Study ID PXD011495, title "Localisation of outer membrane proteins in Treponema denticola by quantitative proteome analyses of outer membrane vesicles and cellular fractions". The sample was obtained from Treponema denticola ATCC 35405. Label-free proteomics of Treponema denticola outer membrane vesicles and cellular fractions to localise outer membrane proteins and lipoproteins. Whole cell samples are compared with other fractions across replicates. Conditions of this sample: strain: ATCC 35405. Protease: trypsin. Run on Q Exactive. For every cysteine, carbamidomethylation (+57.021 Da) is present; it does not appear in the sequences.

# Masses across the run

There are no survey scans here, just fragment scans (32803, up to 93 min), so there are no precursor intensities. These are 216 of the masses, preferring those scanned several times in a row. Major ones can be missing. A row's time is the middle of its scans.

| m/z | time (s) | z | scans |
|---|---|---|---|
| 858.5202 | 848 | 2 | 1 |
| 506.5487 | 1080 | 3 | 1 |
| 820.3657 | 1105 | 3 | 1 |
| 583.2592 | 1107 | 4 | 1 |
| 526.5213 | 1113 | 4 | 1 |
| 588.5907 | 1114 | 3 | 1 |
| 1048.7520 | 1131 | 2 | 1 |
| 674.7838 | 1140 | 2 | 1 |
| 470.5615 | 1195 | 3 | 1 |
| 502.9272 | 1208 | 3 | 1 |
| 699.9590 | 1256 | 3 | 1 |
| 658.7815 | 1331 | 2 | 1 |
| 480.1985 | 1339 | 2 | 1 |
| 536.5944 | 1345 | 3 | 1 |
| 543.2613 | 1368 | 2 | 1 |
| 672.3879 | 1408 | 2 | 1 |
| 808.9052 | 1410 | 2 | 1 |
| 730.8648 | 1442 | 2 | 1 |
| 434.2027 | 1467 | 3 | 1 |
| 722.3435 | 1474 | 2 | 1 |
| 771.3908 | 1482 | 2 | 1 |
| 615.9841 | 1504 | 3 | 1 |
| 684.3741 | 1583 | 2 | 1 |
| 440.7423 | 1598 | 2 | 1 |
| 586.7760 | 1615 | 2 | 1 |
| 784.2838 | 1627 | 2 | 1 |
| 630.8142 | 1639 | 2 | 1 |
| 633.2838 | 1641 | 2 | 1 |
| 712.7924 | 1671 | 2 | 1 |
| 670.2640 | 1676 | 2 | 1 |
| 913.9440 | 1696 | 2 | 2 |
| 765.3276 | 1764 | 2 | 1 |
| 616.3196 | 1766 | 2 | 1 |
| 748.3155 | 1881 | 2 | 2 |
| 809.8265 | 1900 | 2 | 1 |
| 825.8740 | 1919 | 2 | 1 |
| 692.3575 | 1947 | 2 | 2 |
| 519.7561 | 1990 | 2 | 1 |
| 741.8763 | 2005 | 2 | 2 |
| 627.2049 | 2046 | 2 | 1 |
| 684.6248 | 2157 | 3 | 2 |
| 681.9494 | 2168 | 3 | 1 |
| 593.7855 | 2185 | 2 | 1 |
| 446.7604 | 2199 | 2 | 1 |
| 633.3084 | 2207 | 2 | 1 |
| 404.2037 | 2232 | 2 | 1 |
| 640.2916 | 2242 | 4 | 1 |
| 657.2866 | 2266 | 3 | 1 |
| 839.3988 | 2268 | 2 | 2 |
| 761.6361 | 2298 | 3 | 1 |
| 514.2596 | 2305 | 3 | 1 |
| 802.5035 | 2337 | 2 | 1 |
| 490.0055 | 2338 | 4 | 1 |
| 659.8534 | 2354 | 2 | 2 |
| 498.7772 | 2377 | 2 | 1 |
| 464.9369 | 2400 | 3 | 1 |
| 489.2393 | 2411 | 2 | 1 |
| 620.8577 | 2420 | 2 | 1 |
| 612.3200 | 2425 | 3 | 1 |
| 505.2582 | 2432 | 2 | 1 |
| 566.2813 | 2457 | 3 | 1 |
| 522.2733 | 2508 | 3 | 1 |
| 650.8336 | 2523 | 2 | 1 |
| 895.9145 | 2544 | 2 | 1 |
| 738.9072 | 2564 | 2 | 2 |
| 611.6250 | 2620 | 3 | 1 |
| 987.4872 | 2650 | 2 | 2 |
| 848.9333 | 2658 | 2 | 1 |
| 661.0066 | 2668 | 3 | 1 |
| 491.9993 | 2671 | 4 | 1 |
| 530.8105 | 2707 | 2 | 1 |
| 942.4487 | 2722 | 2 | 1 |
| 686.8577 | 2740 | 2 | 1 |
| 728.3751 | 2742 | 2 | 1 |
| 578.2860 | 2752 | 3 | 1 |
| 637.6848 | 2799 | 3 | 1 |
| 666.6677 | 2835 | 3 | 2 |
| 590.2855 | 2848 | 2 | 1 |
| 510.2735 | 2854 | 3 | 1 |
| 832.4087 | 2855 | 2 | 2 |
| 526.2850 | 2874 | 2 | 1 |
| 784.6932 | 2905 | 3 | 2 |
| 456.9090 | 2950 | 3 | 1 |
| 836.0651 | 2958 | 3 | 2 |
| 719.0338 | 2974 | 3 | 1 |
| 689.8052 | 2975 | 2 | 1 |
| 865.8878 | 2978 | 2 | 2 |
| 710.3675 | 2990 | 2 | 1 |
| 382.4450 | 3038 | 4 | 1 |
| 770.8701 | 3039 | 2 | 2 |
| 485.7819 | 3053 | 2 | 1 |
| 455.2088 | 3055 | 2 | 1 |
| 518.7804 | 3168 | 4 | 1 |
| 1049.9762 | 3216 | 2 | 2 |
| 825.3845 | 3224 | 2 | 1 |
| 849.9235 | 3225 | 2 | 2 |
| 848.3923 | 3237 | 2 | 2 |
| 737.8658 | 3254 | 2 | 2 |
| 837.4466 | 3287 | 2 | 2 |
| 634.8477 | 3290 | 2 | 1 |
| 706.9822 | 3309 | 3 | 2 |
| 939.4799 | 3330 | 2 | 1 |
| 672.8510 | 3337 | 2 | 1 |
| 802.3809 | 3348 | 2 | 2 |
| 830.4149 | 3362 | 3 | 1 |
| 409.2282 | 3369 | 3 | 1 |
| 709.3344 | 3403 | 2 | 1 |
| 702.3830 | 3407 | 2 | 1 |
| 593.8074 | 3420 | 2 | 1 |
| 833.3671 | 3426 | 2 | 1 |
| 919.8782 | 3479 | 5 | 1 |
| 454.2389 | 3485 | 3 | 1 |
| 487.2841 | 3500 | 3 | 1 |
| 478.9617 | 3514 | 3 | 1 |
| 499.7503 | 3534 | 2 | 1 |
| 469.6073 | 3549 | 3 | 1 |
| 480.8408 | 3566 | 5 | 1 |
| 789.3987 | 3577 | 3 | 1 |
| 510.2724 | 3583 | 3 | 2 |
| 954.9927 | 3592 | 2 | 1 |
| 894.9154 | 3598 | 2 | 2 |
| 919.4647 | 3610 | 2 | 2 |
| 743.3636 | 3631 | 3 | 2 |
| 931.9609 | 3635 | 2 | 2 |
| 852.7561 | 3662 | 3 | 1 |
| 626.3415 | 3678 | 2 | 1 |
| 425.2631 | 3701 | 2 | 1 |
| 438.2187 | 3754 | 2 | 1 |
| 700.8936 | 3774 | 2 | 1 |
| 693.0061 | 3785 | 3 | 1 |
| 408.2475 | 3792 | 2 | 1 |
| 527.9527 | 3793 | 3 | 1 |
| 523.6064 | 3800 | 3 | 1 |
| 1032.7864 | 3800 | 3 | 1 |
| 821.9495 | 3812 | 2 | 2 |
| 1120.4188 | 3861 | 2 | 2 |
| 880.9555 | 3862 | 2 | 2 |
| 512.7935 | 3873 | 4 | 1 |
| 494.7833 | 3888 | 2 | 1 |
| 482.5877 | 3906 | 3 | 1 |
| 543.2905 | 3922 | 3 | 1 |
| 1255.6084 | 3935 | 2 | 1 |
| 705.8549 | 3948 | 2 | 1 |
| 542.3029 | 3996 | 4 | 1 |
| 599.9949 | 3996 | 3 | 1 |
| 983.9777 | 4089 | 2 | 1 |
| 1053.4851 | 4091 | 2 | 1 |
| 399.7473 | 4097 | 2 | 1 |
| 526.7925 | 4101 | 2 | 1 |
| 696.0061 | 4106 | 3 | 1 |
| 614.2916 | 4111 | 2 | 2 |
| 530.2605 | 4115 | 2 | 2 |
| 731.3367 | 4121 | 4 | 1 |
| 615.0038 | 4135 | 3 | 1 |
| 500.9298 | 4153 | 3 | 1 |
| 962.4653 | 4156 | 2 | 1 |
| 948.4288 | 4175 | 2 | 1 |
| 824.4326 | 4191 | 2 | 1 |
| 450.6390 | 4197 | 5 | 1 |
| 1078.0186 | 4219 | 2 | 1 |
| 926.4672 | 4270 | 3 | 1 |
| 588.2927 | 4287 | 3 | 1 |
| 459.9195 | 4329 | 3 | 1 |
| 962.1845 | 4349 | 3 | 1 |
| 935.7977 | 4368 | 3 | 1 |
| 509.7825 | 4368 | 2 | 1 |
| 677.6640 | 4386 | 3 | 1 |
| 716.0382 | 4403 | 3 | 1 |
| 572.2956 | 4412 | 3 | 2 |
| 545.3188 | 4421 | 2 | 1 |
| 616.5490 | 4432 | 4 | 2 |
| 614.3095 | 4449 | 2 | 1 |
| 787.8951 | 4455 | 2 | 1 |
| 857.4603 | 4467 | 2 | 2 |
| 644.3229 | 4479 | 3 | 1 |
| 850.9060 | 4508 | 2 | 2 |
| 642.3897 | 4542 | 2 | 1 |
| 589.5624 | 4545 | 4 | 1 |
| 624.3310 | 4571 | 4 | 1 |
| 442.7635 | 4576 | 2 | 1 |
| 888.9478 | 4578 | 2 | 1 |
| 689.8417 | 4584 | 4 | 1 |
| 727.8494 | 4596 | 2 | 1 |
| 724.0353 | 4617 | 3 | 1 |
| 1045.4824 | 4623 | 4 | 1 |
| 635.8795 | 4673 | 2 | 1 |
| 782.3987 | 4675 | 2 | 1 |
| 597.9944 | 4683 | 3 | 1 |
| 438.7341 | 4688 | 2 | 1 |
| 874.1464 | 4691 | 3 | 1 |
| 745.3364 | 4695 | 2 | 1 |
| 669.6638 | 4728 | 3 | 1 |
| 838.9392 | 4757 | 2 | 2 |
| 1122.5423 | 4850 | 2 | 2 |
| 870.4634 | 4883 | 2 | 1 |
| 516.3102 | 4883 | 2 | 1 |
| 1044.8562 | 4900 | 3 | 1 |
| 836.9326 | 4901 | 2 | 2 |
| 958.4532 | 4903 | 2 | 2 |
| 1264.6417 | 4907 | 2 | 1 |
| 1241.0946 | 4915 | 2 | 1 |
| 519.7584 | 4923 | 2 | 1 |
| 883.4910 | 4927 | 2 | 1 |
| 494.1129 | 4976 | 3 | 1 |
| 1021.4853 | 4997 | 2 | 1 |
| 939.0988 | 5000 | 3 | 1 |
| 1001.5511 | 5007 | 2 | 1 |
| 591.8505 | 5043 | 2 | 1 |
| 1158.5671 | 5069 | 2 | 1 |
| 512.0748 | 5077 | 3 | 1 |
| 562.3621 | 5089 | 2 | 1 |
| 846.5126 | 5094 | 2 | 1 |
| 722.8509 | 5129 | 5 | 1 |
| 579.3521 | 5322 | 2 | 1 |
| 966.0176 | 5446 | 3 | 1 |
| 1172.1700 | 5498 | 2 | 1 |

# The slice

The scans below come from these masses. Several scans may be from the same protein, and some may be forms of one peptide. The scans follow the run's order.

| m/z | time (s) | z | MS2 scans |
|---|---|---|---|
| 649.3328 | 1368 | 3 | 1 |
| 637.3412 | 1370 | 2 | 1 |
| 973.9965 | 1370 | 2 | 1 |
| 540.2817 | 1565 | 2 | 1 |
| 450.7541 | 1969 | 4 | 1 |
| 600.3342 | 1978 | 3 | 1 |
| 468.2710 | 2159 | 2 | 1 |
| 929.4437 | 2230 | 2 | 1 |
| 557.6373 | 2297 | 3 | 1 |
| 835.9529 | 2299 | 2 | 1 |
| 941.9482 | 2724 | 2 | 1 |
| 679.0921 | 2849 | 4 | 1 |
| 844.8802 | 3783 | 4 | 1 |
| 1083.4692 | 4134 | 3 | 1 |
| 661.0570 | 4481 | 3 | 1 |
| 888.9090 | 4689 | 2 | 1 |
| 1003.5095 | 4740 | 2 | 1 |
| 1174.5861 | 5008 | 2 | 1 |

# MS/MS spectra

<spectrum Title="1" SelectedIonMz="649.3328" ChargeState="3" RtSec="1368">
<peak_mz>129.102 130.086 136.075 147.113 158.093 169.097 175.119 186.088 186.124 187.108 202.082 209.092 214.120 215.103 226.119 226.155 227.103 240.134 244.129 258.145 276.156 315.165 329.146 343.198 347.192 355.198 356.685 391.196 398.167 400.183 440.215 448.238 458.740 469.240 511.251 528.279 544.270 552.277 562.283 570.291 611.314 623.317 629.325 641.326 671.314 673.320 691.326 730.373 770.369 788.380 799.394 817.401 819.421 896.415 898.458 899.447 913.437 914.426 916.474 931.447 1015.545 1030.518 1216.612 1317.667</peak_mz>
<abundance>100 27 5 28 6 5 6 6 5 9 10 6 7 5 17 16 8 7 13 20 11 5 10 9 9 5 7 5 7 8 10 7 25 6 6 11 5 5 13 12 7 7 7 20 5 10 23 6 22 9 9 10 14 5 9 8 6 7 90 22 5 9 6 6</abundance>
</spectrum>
Matched peaks: 129.102 (y1-H2O), 130.086 (y1-NH3), 147.113 (y1), 158.093 (int(NA-CO)), 186.088 (int(NA)), 186.124 (int(VN-CO)), 187.108 (int(DV-CO)), 202.082 (int(SN)), 214.120 (int(VN)), 215.103 (int(DV)), 226.119 (b2-H2O), 226.155 (int(PK)), 227.103 (b2-NH3), 244.129 (b2), 258.145 (y2-H2O), 276.156 (y2), 315.165 (b6^2), 329.146 (int(DVN)), 343.198 (b3), 347.192 (y3), 355.198 (int(PKE)), 356.685 (b7-H2O^2), 400.183 (int(DVNA)), 440.215 (b4-NH3), 448.238 (y4), 458.740 (y8^2), 469.240 (int(PKEN)), 511.251 (b5-NH3), 528.279 (b5), 544.270 (y5-H2O), 562.283 (y5), 570.291 (int(PKENT)), 611.314 (b6-H2O), 629.325 (b6), 641.326 (int(PKENTA)), 673.320 (y6-H2O), 691.326 (y6), 730.373 (b7), 799.394 (b8-H2O), 817.401 (b8), 819.421 (y7), 898.458 (y8-H2O), 899.447 (y8-NH3), 913.437 (b9-H2O), 914.426 (b9-NH3), 916.474 (y8), 931.447 (b9), 1015.545 (y9), 1030.518 (b10), 1216.612 (y11), 1317.667 (y12)
Top hit: KDVNATTSNVPKENTAEK
Probability: 99%
Source protein: LysM domain protein (TDE_2281, Q73KD7)

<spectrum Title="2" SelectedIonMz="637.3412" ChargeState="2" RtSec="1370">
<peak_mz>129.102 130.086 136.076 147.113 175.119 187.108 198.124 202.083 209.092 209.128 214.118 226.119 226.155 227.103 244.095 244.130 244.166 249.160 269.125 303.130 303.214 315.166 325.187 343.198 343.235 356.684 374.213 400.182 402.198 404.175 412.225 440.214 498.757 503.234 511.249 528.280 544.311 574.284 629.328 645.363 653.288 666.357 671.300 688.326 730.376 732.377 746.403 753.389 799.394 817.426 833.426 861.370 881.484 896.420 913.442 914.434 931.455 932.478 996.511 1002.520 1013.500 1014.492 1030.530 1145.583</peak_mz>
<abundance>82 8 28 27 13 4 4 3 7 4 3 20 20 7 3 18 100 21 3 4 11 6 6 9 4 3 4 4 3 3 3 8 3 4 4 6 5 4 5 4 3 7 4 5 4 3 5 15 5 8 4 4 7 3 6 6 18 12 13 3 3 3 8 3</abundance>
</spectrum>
Compared with scan 1, the neutral mass is about 672.31 Da lighter. Recurring here: scan 1's b3, b5, b6, b6^2, b7, b9, b10 and y1. Moved by the same mass: scan 1's y8 to 244.166 (y2 here), y9 to 343.235 (y3 here), y11 to 544.311 (y5 here), y12 to 645.363 (y6 here).
Matched peaks: 129.102 (y1-H2O), 130.086 (y1-NH3), 147.113 (y1), 202.083 (int(SN)), 214.118 (int(VN)), 226.119 (b2-H2O), 226.155 (y2-H2O), 227.103 (b2-NH3), 244.130 (b2), 244.166 (y2), 303.130 (int(TSN)), 315.166 (b6^2), 325.187 (b3-H2O), 343.198 (b3), 343.235 (y3), 356.684 (b7-H2O^2), 400.182 (int(DVNA)), 402.198 (int(TSNV)), 440.214 (b4-NH3), 511.249 (b5-NH3), 528.280 (b5), 544.311 (y5), 629.328 (b6), 645.363 (y6), 730.376 (b7), 746.403 (y7), 799.394 (b8-H2O), 913.442 (b9-H2O), 914.434 (b9-NH3), 931.455 (b9), 1002.520 (a10), 1013.500 (b10-NH3), 1030.530 (b10), 1145.583 (y11)
Top hit: KDVNATTSNVPK
Probability: 99%
Source protein: LysM domain protein (TDE_2281, Q73KD7)

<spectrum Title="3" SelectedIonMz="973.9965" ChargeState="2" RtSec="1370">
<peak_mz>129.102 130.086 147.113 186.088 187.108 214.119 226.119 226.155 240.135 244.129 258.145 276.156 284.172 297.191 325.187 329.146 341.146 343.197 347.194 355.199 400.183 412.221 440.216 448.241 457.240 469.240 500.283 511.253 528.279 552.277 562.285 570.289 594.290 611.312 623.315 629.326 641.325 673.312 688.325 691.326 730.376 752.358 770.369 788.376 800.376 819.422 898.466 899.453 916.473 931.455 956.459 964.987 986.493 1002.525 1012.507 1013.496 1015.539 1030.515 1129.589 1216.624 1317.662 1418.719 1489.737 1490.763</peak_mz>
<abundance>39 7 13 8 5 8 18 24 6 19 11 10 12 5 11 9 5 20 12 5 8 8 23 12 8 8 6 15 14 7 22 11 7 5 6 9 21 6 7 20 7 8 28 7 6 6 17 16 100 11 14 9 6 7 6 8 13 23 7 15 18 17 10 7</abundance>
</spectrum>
Matched peaks: 129.102 (y1-H2O), 130.086 (y1-NH3), 147.113 (y1), 186.088 (int(NA)), 214.119 (int(VN)), 226.119 (b2-H2O), 226.155 (int(PK)), 244.129 (b2), 258.145 (y2-H2O), 276.156 (y2), 325.187 (b3-H2O), 329.146 (int(DVN)), 343.197 (b3), 347.194 (y3), 355.199 (int(PKE)), 400.183 (int(DVNA)), 440.216 (b4-NH3), 448.241 (y4), 457.240 (b4), 469.240 (int(PKEN)), 500.283 (a5), 511.253 (b5-NH3), 528.279 (b5), 562.285 (y5), 570.289 (int(PKENT)), 611.312 (b6-H2O), 629.326 (b6), 641.325 (int(PKENTA)), 673.312 (y6-H2O), 691.326 (y6), 730.376 (b7), 800.376 (b8-NH3), 819.422 (y7), 898.466 (y8-H2O), 899.453 (y8-NH3), 916.473 (y8), 931.455 (b9), 964.987 (precursor-NH3^2), 1002.525 (a10), 1012.507 (b10-H2O), 1013.496 (b10-NH3), 1015.539 (y9), 1030.515 (b10), 1129.589 (y10), 1216.624 (y11), 1317.662 (y12), 1418.719 (y13), 1489.737 (y14)
Top hit: KDVNATTSNVPKENTAEK at M+1
Probability: 99%
Source protein: LysM domain protein (TDE_2281, Q73KD7)

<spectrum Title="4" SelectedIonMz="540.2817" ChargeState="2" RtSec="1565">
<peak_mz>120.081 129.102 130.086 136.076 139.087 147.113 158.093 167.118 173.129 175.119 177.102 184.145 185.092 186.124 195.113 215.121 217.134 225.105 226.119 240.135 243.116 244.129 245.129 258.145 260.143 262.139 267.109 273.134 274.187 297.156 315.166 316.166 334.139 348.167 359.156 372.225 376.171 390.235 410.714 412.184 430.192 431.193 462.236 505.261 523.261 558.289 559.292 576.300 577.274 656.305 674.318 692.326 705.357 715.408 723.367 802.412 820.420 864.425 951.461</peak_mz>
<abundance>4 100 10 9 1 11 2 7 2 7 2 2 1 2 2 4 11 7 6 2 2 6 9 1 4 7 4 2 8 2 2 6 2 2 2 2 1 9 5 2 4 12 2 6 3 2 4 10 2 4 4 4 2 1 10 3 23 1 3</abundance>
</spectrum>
Matched peaks: 120.081 (F immonium), 129.102 (y1-H2O), 130.086 (y1-NH3), 147.113 (y1), 243.116 (b2-NH3), 244.129 (y2-H2O), 260.143 (b2), 262.139 (y2), 315.166 (int(ADK)), 316.166 (int(PFA)), 334.139 (int(FAD)), 359.156 (int(DKD)), 372.225 (y3-H2O), 376.171 (int(MPF)), 390.235 (y3), 410.714 (y7^2), 430.192 (int(ADKD)), 431.193 (int(PFAD)), 462.236 (int(FADK)), 505.261 (y4), 558.289 (y5-H2O), 576.300 (y5), 674.318 (int(PFADKD)), 705.357 (y6-H2O), 723.367 (y6), 802.412 (y7-H2O), 820.420 (y7), 951.461 (y8)
Top hit: KMPFADKDK
Probability: 99%
Source protein: LysM domain protein (TDE_2281, Q73KD7)

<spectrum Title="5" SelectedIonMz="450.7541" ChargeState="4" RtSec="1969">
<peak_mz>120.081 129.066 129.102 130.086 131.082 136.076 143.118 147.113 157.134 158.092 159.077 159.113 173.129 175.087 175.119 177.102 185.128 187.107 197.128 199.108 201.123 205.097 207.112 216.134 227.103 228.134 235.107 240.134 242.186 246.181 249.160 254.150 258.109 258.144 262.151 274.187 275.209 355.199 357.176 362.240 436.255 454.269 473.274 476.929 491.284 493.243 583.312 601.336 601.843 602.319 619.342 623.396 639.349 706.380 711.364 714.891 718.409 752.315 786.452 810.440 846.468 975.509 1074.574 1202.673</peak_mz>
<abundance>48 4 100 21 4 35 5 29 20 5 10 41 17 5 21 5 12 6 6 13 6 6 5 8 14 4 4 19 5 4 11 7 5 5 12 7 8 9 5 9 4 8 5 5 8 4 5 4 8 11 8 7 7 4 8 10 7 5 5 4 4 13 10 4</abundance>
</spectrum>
Matched peaks: 129.102 (y1-H2O), 130.086 (y1-NH3), 147.113 (y1), 157.134 (a2), 185.128 (b2), 240.134 (int(ASV-H2O)), 254.150 (b3-H2O), 258.144 (int(ASV)), 275.209 (y2), 355.199 (int(PEK)), 357.176 (int(VEQ)), 362.240 (y3), 454.269 (int(VPEK)), 473.274 (y4-H2O), 476.929 (y12^3), 491.284 (y4), 583.312 (int(PEKVE)), 601.336 (y5-H2O), 601.843 (y10^2), 602.319 (y5-NH3), 619.342 (y5), 706.380 (y12-NH3^2), 711.364 (int(PEKVEQ)), 714.891 (y12^2), 718.409 (y6), 846.468 (y7), 975.509 (y8), 1074.574 (y9), 1202.673 (y10)
Top hit: IASVPEKVEQVQESKK at M+1
Probability: 99%
Source protein: LysM domain protein (TDE_2281, Q73KD7)

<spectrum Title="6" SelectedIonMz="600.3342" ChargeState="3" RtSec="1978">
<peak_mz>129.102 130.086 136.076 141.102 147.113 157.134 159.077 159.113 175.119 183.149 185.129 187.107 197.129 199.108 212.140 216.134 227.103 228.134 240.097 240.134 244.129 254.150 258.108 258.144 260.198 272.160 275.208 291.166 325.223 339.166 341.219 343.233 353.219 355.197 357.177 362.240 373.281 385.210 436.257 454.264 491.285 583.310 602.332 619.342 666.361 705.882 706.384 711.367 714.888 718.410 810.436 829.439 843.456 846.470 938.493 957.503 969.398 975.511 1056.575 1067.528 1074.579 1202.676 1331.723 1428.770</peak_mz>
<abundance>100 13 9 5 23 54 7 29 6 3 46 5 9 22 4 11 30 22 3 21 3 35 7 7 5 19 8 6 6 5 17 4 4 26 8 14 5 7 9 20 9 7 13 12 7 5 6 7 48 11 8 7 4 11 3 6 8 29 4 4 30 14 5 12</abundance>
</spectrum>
Matched peaks: 129.102 (y1-H2O), 130.086 (y1-NH3), 147.113 (y1), 157.134 (a2), 159.077 (int(AS)), 159.113 (int(SV-CO)), 185.129 (b2), 187.107 (int(SV)), 197.129 (int(VP)), 199.108 (int(PE-CO)), 216.134 (int(SK)), 227.103 (int(PE)), 228.134 (int(QV)), 240.097 (int(EQ-H2O)), 240.134 (int(EK-H2O)), 254.150 (b3-H2O), 258.108 (int(EQ)), 258.144 (int(EK)), 272.160 (b3), 275.208 (y2), 339.166 (int(VEQ-H2O)), 353.219 (b4-H2O), 355.197 (int(PEK)), 357.177 (int(VEQ)), 362.240 (y3), 454.264 (int(VPEK)), 491.285 (y4), 583.310 (int(PEKVE)), 619.342 (y5), 666.361 (y11^2), 705.882 (y12-H2O^2), 706.384 (y12-H2O^2 isotope), 711.367 (int(PEKVEQ)), 714.888 (y12^2), 718.410 (y6), 829.439 (y7-NH3), 843.456 (y15^2), 846.470 (y7), 957.503 (y8-H2O), 975.511 (y8), 1056.575 (y9-H2O), 1074.579 (y9), 1202.676 (y10), 1331.723 (y11), 1428.770 (y12)
Top hit: IASVPEKVEQVQESKK
Probability: 99%
Source protein: LysM domain protein (TDE_2281, Q73KD7)

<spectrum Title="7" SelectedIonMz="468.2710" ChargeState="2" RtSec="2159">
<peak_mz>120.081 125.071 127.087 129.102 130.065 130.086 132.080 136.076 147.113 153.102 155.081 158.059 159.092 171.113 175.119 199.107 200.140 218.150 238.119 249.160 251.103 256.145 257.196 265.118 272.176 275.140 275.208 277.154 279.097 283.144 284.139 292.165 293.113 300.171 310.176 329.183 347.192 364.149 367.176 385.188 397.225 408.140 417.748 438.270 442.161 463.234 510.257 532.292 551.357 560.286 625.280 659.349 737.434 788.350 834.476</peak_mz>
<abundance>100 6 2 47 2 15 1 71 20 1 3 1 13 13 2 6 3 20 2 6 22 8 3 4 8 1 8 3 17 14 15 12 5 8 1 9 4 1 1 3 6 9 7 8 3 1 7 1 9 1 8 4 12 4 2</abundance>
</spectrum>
Matched peaks: 129.102 (y1-H2O), 130.086 (y1-NH3), 136.076 (Y immonium), 147.113 (y1), 159.092 (W immonium), 171.113 (a2), 199.107 (b2), 257.196 (y2-H2O), 275.208 (y2), 367.176 (b3-H2O), 385.188 (b3), 397.225 (int(PWL)), 417.748 (y6^2), 438.270 (y3), 463.234 (int(WLY)), 551.357 (y4), 560.286 (int(PWLY)), 737.434 (y5)
Top hit: TPWLYKK
Probability: 99%
Source protein: LysM domain protein (TDE_2281, Q73KD7)
Another precursor seems to contribute: FYDYEAK (2+), giving 218.150 (y2), 347.192 (y3), 510.257 (y4), 625.280 (y5), 788.350 (y6)

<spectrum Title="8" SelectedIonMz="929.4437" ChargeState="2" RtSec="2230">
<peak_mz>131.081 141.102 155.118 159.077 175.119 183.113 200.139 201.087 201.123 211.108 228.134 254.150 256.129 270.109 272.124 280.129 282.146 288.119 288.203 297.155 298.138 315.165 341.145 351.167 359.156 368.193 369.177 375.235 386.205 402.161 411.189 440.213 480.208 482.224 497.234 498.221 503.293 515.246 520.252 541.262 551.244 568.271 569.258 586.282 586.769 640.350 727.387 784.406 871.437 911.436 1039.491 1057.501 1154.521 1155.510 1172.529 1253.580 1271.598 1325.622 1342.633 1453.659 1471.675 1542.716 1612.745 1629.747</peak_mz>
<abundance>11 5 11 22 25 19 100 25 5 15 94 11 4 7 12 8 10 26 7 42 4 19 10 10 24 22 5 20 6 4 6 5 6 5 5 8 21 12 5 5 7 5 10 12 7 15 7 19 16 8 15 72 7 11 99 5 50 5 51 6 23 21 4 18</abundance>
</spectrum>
Matched peaks: 131.081 (int(SA-CO)), 159.077 (int(SA)), 175.119 (y1), 183.113 (int(LS-H2O)), 200.139 (a2), 201.087 (int(AE)), 201.123 (int(LS)), 211.108 (b2-NH3), 228.134 (b2), 270.109 (int(SAE-H2O)), 272.124 (int(AEA)), 288.119 (int(SAE)), 288.203 (y2), 297.155 (b3-H2O), 298.138 (b3-NH3), 315.165 (b3), 359.156 (int(SAEA)), 368.193 (b4-H2O), 369.177 (b4-NH3), 375.235 (y3), 386.205 (b4), 497.234 (b5-H2O), 498.221 (b5-NH3), 503.293 (y4), 515.246 (b5), 520.252 (y10-H2O^2), 568.271 (b6-H2O), 569.258 (b6-NH3), 586.282 (b6), 586.769 (y11^2), 640.350 (y5), 727.387 (y6), 784.406 (y7), 871.437 (y8), 911.436 (y9-NH3), 1039.491 (y10-H2O), 1057.501 (y10), 1154.521 (y11-H2O), 1155.510 (y11-NH3), 1172.529 (y11), 1253.580 (y12-H2O), 1271.598 (y12), 1342.633 (y13), 1453.659 (y14-H2O), 1471.675 (y14), 1542.716 (y15), 1629.747 (y16)
Top hit: NLSAEAVDEGSGSHQSLR at M+1
Probability: 99%
Source protein: LysM domain protein (TDE_2281, Q73KD7)

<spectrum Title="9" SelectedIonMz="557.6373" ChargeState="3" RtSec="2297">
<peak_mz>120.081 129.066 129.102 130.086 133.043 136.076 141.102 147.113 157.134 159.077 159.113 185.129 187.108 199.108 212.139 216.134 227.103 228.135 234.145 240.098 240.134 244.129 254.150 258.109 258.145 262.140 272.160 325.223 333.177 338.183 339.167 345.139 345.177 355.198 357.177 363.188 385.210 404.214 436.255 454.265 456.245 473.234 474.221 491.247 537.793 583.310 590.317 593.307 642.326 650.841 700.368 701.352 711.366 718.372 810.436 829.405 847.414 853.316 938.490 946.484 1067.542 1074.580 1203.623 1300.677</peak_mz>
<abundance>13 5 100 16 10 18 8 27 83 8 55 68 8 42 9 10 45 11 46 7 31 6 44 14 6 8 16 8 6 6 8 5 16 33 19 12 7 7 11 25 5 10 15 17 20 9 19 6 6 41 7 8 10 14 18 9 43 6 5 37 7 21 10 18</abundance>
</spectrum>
Compared with scan 6, this peptide measures about 128.09 Da lighter. Recurring here: that scan's b2, b3 and y1. Shifted by that mass: that scan's y3 to 234.145 (y2 here), y4 to 363.188 (y3 here), y5 to 491.247 (y4 here), y6 to 590.317 (y5 here), y7 to 718.372 (y6 here).
Matched peaks: 129.102 (y1-H2O), 130.086 (y1-NH3), 147.113 (y1), 157.134 (a2), 159.077 (int(AS)), 159.113 (int(SV-CO)), 185.129 (b2), 187.108 (int(SV)), 199.108 (int(PE-CO)), 216.134 (y2-H2O), 227.103 (int(PE)), 228.135 (int(QV)), 234.145 (y2), 240.098 (int(EQ-H2O)), 240.134 (int(EK-H2O)), 254.150 (b3-H2O), 258.109 (int(EQ)), 258.145 (int(EK)), 272.160 (b3), 339.167 (int(VEQ-H2O)), 345.139 (int(QES)), 345.177 (y3-H2O), 355.198 (int(PEK)), 357.177 (int(VEQ)), 363.188 (y3), 454.265 (int(VPEK)), 456.245 (int(VEQV)), 473.234 (y4-H2O), 474.221 (y4-NH3), 491.247 (y4), 537.793 (y9^2), 583.310 (int(PEKVE)), 590.317 (y5), 593.307 (y10-H2O^2), 642.326 (y11-NH3^2), 650.841 (y11^2), 700.368 (y12^2), 701.352 (y6-NH3), 711.366 (int(PEKVEQ)), 718.372 (y6), 829.405 (y7-H2O), 847.414 (y7), 946.484 (y8), 1074.580 (y9), 1203.623 (y10), 1300.677 (y11)
Top hit: IASVPEKVEQVQESK
Probability: 99%
Source protein: LysM domain protein (TDE_2281, Q73KD7)

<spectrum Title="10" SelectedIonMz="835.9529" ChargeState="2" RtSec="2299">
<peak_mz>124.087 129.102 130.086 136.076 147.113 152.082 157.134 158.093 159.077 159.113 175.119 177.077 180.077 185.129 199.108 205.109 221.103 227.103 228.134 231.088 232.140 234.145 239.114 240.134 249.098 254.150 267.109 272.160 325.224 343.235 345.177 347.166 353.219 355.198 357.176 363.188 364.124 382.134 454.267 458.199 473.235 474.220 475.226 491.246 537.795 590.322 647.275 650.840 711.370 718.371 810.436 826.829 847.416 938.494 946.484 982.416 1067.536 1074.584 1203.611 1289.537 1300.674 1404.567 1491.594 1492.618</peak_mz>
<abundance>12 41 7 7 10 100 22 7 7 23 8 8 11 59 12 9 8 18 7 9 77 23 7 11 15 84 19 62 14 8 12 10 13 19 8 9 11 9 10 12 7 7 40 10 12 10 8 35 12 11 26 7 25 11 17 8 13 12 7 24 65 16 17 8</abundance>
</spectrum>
Same neutral mass as scan 9, in a different charge state and at about the same time. The peaks in common include scan 9's y6, y7, y8, y9, y9^2, y10, y11 and y11^2.
Matched peaks: 129.102 (y1-H2O), 130.086 (y1-NH3), 147.113 (y1), 157.134 (a2), 159.077 (int(AS)), 185.129 (b2), 199.108 (int(PE-CO)), 227.103 (int(PE)), 228.134 (int(QV)), 234.145 (y2), 254.150 (b3-H2O), 272.160 (b3), 345.177 (y3-H2O), 353.219 (b4-H2O), 355.198 (int(PEK)), 357.176 (int(VEQ)), 363.188 (y3), 454.267 (int(VPEK)), 473.235 (y4-H2O), 474.220 (y4-NH3), 491.246 (y4), 537.795 (y9^2), 650.840 (y11^2), 711.370 (int(PEKVEQ)), 718.371 (y6), 847.416 (y7), 946.484 (y8), 1074.584 (y9), 1203.611 (y10), 1300.674 (y11)
Top hit: IASVPEKVEQVQESK
Probability: 99%
Source protein: LysM domain protein (TDE_2281, Q73KD7)

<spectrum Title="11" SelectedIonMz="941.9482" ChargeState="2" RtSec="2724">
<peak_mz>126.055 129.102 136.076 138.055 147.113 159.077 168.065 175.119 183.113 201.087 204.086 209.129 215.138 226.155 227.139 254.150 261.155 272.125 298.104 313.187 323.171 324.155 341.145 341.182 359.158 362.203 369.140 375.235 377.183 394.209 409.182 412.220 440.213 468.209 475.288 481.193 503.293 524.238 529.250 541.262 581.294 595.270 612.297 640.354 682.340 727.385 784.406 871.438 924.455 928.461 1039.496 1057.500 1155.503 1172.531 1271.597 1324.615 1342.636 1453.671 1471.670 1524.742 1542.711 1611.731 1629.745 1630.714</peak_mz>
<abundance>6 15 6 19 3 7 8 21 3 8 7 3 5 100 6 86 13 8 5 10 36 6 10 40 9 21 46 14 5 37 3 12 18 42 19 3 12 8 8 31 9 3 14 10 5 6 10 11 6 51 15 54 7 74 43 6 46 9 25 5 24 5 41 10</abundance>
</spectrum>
Matched peaks: 159.077 (int(SA)), 175.119 (y1), 201.087 (int(AE)), 226.155 (a2), 254.150 (b2), 272.125 (int(AEA)), 313.187 (a3), 323.171 (b3-H2O), 324.155 (b3-NH3), 341.182 (b3), 359.158 (int(SAEA)), 375.235 (y3), 394.209 (b4-H2O), 412.220 (b4), 503.293 (y4), 524.238 (b5-NH3), 529.250 (y10^2), 541.262 (b5), 595.270 (b6-NH3), 612.297 (b6), 640.354 (y5), 727.385 (y6), 784.406 (y7), 871.438 (y8), 928.461 (y9), 1039.496 (y10-H2O), 1057.500 (y10), 1155.503 (y11-NH3), 1172.531 (y11), 1271.597 (y12), 1324.615 (y13-H2O), 1342.636 (y13), 1453.671 (y14-H2O), 1471.670 (y14), 1542.711 (y15), 1611.731 (y16-H2O), 1629.745 (y16)
Top hit: (+26)-NLSAEAVDEGSGSHQSLR
Probability: 90%
Source protein: LysM domain protein (TDE_2281, Q73KD7)

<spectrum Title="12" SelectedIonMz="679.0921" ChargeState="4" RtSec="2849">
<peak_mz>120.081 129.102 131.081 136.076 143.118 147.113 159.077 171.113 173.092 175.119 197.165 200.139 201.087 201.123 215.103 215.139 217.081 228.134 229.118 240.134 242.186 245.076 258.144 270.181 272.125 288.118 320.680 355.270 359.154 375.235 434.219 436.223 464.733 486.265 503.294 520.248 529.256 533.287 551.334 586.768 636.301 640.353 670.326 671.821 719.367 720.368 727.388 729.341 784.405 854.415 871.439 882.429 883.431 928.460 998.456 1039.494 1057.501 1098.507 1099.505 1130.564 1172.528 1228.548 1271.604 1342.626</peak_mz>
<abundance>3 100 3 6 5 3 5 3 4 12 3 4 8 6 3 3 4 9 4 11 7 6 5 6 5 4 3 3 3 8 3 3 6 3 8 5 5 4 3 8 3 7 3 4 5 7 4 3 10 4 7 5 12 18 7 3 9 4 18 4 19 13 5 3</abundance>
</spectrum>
Matched peaks: 175.119 (y1), 242.186 (b2), 272.125 (int(AEA)), 288.118 (int(SAE)), 320.680 (y5^2), 355.270 (b3), 359.154 (int(SAEA)), 375.235 (y3), 436.223 (y8^2), 464.733 (y9^2), 486.265 (y4-NH3), 503.294 (y4), 520.248 (y10-H2O^2), 529.256 (y10^2), 586.768 (y11^2), 636.301 (y12^2), 640.353 (y5), 671.821 (y13^2), 727.388 (y6), 784.405 (y7), 854.415 (y8-NH3), 871.439 (y8), 928.460 (y9), 1039.494 (y10-H2O), 1057.501 (y10), 1172.528 (y11), 1271.604 (y12), 1342.626 (y13)
Top hit: IKLDEEKNLSAEAVDEGSGSHQSLR at M+1
Probability: 98%
Source protein: LysM domain protein (TDE_2281, Q73KD7)

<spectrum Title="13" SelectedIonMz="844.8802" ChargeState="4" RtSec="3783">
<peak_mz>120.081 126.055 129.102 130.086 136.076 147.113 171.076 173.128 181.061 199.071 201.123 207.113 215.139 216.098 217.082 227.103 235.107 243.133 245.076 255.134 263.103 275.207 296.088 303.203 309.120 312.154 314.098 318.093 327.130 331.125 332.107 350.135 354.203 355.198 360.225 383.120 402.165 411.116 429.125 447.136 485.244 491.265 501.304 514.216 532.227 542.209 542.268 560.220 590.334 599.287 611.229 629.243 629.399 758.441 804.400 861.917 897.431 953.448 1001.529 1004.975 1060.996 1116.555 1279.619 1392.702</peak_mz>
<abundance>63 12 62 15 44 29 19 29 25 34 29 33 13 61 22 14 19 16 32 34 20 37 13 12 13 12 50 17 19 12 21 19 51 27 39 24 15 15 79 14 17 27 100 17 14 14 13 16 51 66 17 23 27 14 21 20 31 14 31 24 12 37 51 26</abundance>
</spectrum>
Matched peaks: 120.081 (F immonium), 129.102 (y1-H2O), 130.086 (y1-NH3), 136.076 (Y immonium), 147.113 (y1), 173.128 (int(LS-CO)), 199.071 (b2-H2O), 201.123 (int(LS)), 207.113 (int(SF-CO)), 215.139 (int(LE-CO)), 216.098 (int(SQ)), 217.082 (b2), 227.103 (int(PE)), 235.107 (int(SF)), 243.133 (int(LE)), 245.076 (int(DE)), 263.103 (int(FD)), 275.207 (y2), 314.098 (b3-H2O), 318.093 (int(SDD)), 331.125 (int(DSQ)), 332.107 (b3), 350.135 (int(SFD)), 355.198 (int(EKP)), 402.165 (int(SQAD)), 429.125 (b4-H2O), 447.136 (b4), 501.304 (y4), 532.227 (a5), 542.209 (b5-H2O), 560.220 (b5), 629.243 (b6-H2O), 629.399 (y5), 758.441 (y6), 804.400 (y13^2), 861.917 (y14^2), 897.431 (y15^2), 1001.529 (y8), 1004.975 (y17^2), 1116.555 (y9), 1279.619 (y10), 1392.702 (y11)
Top hit: ESDDLSFDESLESQADSQLYDNEEKPEKK at M+1
Probability: 99%
Source protein: LysM domain protein (TDE_2281, Q73KD7)

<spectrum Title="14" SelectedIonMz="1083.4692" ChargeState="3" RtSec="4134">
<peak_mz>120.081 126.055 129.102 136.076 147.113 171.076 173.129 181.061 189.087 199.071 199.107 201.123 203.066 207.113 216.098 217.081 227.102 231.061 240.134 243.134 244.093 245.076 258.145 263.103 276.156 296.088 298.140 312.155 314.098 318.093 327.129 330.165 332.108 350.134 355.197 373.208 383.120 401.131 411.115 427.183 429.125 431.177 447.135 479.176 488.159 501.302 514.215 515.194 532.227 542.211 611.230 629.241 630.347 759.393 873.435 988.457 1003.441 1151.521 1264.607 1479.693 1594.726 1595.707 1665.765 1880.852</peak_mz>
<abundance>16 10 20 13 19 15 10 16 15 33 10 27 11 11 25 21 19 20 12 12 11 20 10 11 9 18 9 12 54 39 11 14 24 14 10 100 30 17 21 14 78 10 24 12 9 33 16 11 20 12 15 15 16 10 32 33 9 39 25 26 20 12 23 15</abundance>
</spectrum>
Matched peaks: 120.081 (F immonium), 129.102 (y1-H2O), 136.076 (Y immonium), 147.113 (y1), 173.129 (int(LS-CO)), 189.087 (a2), 199.071 (b2-H2O), 199.107 (int(PE-CO)), 201.123 (int(LS)), 203.066 (int(SD)), 216.098 (int(SQ)), 217.081 (b2), 227.102 (int(PE)), 231.061 (int(DD)), 243.134 (int(LE)), 244.093 (int(NE)), 245.076 (int(DE)), 258.145 (y2-H2O), 263.103 (int(FD)), 276.156 (y2), 312.155 (int(ESL-H2O)), 314.098 (b3-H2O), 318.093 (int(SDD)), 330.165 (int(ESL)), 332.108 (b3), 350.134 (int(SFD)), 355.197 (y3-H2O), 373.208 (y3), 429.125 (b4-H2O), 431.177 (int(SDDL)), 447.135 (b4), 479.176 (int(SFDE)), 488.159 (int(DNEE)), 501.302 (y4), 542.211 (b5-H2O), 629.241 (b6-H2O), 630.347 (y5), 759.393 (y6), 873.435 (y7), 988.457 (y8), 1151.521 (y9), 1264.607 (y10), 1479.693 (y12), 1594.726 (y13), 1665.765 (y14), 1880.852 (y16)
Top hit: ESDDLSFDESLESQADSQLYDNEEKPEK at M+1
Probability: 99%
Source protein: LysM domain protein (TDE_2281, Q73KD7)

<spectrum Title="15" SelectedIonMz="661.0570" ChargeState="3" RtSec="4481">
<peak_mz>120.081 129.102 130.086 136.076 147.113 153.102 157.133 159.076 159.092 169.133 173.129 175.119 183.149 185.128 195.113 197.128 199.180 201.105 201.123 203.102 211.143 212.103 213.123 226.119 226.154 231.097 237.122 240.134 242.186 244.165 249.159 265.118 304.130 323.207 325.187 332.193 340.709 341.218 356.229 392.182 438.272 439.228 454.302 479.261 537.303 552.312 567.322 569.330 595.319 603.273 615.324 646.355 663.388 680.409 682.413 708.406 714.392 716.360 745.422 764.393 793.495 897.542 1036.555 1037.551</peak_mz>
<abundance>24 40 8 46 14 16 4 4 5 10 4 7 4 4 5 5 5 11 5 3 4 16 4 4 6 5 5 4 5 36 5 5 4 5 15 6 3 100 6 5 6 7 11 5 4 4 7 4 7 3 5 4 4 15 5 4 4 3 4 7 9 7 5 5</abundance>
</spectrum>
Matched peaks: 129.102 (y1-H2O), 130.086 (y1-NH3), 136.076 (Y immonium), 147.113 (y1), 157.133 (int(IA-CO)), 159.076 (int(GT)), 183.149 (int(IP-CO)), 185.128 (int(IA)), 195.113 (int(PP)), 211.143 (int(IP)), 212.103 (int(NP)), 226.154 (y2-H2O), 237.122 (int(TY-CO)), 242.186 (b2), 244.165 (y2), 265.118 (int(TY)), 323.207 (y3-H2O), 325.187 (int(PNL)), 332.193 (b6-NH3^2), 340.709 (b6^2), 341.218 (y3), 356.229 (b3), 392.182 (int(YID)), 438.272 (int(PNLI)), 439.228 (int(NPNL)), 454.302 (y4), 567.322 (b5), 569.330 (y5), 663.388 (b6-NH3), 680.409 (b6), 682.413 (y6), 793.495 (b7)
Top hit: IKNPNLIIAGTYIDIPPK at M+1
Probability: 99%
Source protein: LysM domain protein (TDE_2281, Q73KD7)

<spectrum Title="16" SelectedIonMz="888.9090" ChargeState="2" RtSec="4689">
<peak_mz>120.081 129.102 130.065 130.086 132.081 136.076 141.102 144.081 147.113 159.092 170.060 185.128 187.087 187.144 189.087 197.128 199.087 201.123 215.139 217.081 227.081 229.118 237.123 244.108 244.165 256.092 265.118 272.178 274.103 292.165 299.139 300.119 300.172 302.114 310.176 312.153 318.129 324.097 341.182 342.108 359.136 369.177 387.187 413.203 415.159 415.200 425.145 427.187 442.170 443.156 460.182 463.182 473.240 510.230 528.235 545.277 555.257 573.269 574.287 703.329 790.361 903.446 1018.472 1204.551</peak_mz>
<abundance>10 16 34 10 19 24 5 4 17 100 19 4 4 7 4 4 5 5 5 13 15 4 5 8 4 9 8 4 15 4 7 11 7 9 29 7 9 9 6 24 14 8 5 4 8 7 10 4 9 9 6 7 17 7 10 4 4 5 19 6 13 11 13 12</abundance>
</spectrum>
Matched peaks: 129.102 (y1-H2O), 130.086 (y1-NH3), 136.076 (Y immonium), 147.113 (y1), 159.092 (W immonium), 187.144 (int(TL-CO)), 189.087 (int(DT-CO)), 197.128 (int(TL-H2O)), 201.123 (int(LS)), 215.139 (int(TL)), 217.081 (int(DT)), 229.118 (int(DL)), 237.123 (int(TY-CO)), 244.108 (b2), 256.092 (int(GDT-H2O)), 265.118 (int(TY)), 274.103 (int(GDT)), 292.165 (y2-H2O), 300.119 (int(SET-H2O)), 300.172 (int(LW)), 302.114 (int(WD)), 310.176 (y2), 318.129 (int(SET)), 359.136 (b3), 387.187 (int(GDTL)), 415.200 (int(LWD)), 442.170 (b4-H2O), 460.182 (b4), 473.240 (y3), 555.257 (b5-H2O), 573.269 (b5), 574.287 (y4), 703.329 (y5), 790.361 (y6), 903.446 (y7), 1018.472 (y8), 1204.551 (y9)
Top hit: WGDTLWDLSETYYK
Probability: 99%
Source protein: LysM domain protein (TDE_2281, Q73KD7)

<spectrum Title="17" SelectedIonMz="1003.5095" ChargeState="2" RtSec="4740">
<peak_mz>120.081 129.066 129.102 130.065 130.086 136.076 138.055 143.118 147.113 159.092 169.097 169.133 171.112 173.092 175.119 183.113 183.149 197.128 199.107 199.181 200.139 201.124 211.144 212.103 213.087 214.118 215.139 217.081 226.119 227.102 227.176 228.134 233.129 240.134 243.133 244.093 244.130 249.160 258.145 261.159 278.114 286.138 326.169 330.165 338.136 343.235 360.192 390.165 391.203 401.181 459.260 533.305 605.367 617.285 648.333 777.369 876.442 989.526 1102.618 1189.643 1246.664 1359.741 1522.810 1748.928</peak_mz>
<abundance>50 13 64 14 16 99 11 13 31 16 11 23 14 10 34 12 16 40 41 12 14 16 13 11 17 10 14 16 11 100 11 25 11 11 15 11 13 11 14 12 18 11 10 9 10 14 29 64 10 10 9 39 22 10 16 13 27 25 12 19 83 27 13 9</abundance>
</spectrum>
Matched peaks: 129.066 (b2), 136.076 (Y immonium), 175.119 (y1), 240.134 (int(IGS-H2O)), 258.145 (int(IGS)), 390.165 (int(PEY)), 533.305 (y5), 648.333 (y6), 777.369 (y7), 876.442 (y8), 989.526 (y9), 1102.618 (y10), 1189.643 (y11), 1246.664 (y12), 1359.741 (y13), 1522.810 (y14)
Top hit: GAEPEYIGSLIVEDISTGR
Probability: 99%
Source protein: LysM domain protein (TDE_2281, Q73KD7)

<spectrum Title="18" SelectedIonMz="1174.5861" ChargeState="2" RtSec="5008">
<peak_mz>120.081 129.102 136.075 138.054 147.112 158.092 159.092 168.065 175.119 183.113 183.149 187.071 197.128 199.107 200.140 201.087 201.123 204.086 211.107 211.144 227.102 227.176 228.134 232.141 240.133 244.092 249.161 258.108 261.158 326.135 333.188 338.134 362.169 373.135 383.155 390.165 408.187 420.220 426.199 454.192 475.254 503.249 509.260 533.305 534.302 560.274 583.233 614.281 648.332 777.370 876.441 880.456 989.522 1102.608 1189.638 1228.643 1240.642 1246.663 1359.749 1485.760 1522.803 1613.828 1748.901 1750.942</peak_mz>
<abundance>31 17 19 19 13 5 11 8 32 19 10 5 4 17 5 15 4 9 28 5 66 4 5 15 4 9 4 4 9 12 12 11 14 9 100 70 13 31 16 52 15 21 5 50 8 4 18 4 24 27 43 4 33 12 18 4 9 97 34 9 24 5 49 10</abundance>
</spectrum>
Compared with scan 17, the neutral mass is about 342.15 Da heavier. The peaks in common include that scan's y7, y8, y9, y10, y11, y12, y13 and y14.
Matched peaks: 136.075 (Y immonium), 158.092 (y1-NH3), 175.119 (y1), 183.113 (int(SL-H2O)), 199.107 (int(EP-CO)), 200.140 (a2), 201.087 (int(AE)), 201.123 (int(SL)), 211.107 (b2-NH3), 227.102 (int(EP)), 227.176 (int(LI)), 228.134 (b2), 232.141 (y2), 244.092 (int(DGA)), 258.108 (int(GAE)), 326.135 (b3-NH3), 333.188 (y3), 373.135 (int(DGAE)), 383.155 (b4-NH3), 390.165 (int(PEY)), 420.220 (y4), 454.192 (b5-NH3), 503.249 (int(PEYI)), 533.305 (y5), 560.274 (int(PEYIG)), 583.233 (b6-NH3), 648.332 (y6), 777.370 (y7), 876.441 (y8), 989.522 (y9), 1102.608 (y10), 1189.638 (y11), 1228.643 (y12-H2O), 1246.663 (y12), 1359.749 (y13), 1522.803 (y14), 1748.901 (y16)
Top hit: QVDGAEPEYIGSLIVEDISTGR
Probability: 99%
Source protein: LysM domain protein (TDE_2281, Q73KD7)

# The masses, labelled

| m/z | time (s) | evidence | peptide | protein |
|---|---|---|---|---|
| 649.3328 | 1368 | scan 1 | KDVNATTSNVPKENTAEK | LysM domain protein (Q73KD7) |
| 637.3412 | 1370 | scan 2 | KDVNATTSNVPK | LysM domain protein (Q73KD7) |
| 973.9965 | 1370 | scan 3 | KDVNATTSNVPKENTAEK at M+1 | LysM domain protein (Q73KD7) |
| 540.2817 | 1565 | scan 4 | KMPFADKDK | LysM domain protein (Q73KD7) |
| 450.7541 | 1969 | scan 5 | IASVPEKVEQVQESKK at M+1 | LysM domain protein (Q73KD7) |
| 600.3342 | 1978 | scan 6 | IASVPEKVEQVQESKK | LysM domain protein (Q73KD7) |
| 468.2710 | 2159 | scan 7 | TPWLYKK | LysM domain protein (Q73KD7) |
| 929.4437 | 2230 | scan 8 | NLSAEAVDEGSGSHQSLR at M+1 | LysM domain protein (Q73KD7) |
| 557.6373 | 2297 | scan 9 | IASVPEKVEQVQESK | LysM domain protein (Q73KD7) |
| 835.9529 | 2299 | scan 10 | IASVPEKVEQVQESK | LysM domain protein (Q73KD7) |
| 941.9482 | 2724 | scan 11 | (+26)-NLSAEAVDEGSGSHQSLR | LysM domain protein (Q73KD7) |
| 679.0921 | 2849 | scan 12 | IKLDEEKNLSAEAVDEGSGSHQSLR at M+1 | LysM domain protein (Q73KD7) |
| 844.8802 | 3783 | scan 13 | ESDDLSFDESLESQADSQLYDNEEKPEKK at M+1 | LysM domain protein (Q73KD7) |
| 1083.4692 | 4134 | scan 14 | ESDDLSFDESLESQADSQLYDNEEKPEK at M+1 | LysM domain protein (Q73KD7) |
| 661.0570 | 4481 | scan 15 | IKNPNLIIAGTYIDIPPK at M+1 | LysM domain protein (Q73KD7) |
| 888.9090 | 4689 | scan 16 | WGDTLWDLSETYYK | LysM domain protein (Q73KD7) |
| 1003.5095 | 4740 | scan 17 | GAEPEYIGSLIVEDISTGR | LysM domain protein (Q73KD7) |
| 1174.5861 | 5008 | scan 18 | QVDGAEPEYIGSLIVEDISTGR | LysM domain protein (Q73KD7) |

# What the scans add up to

- Scans 1, 2, 3, 4, 5, 6, 7, 8, 9, 10, 11, 12, 13, 14, 15, 16, 17 and 18: 14 peptides of LysM domain protein (TDE_2281, Q73KD7). These scans cover residues 47-68, 78-102, 140-168, 197-238, 313-333 and 340-357 of its 357 residues.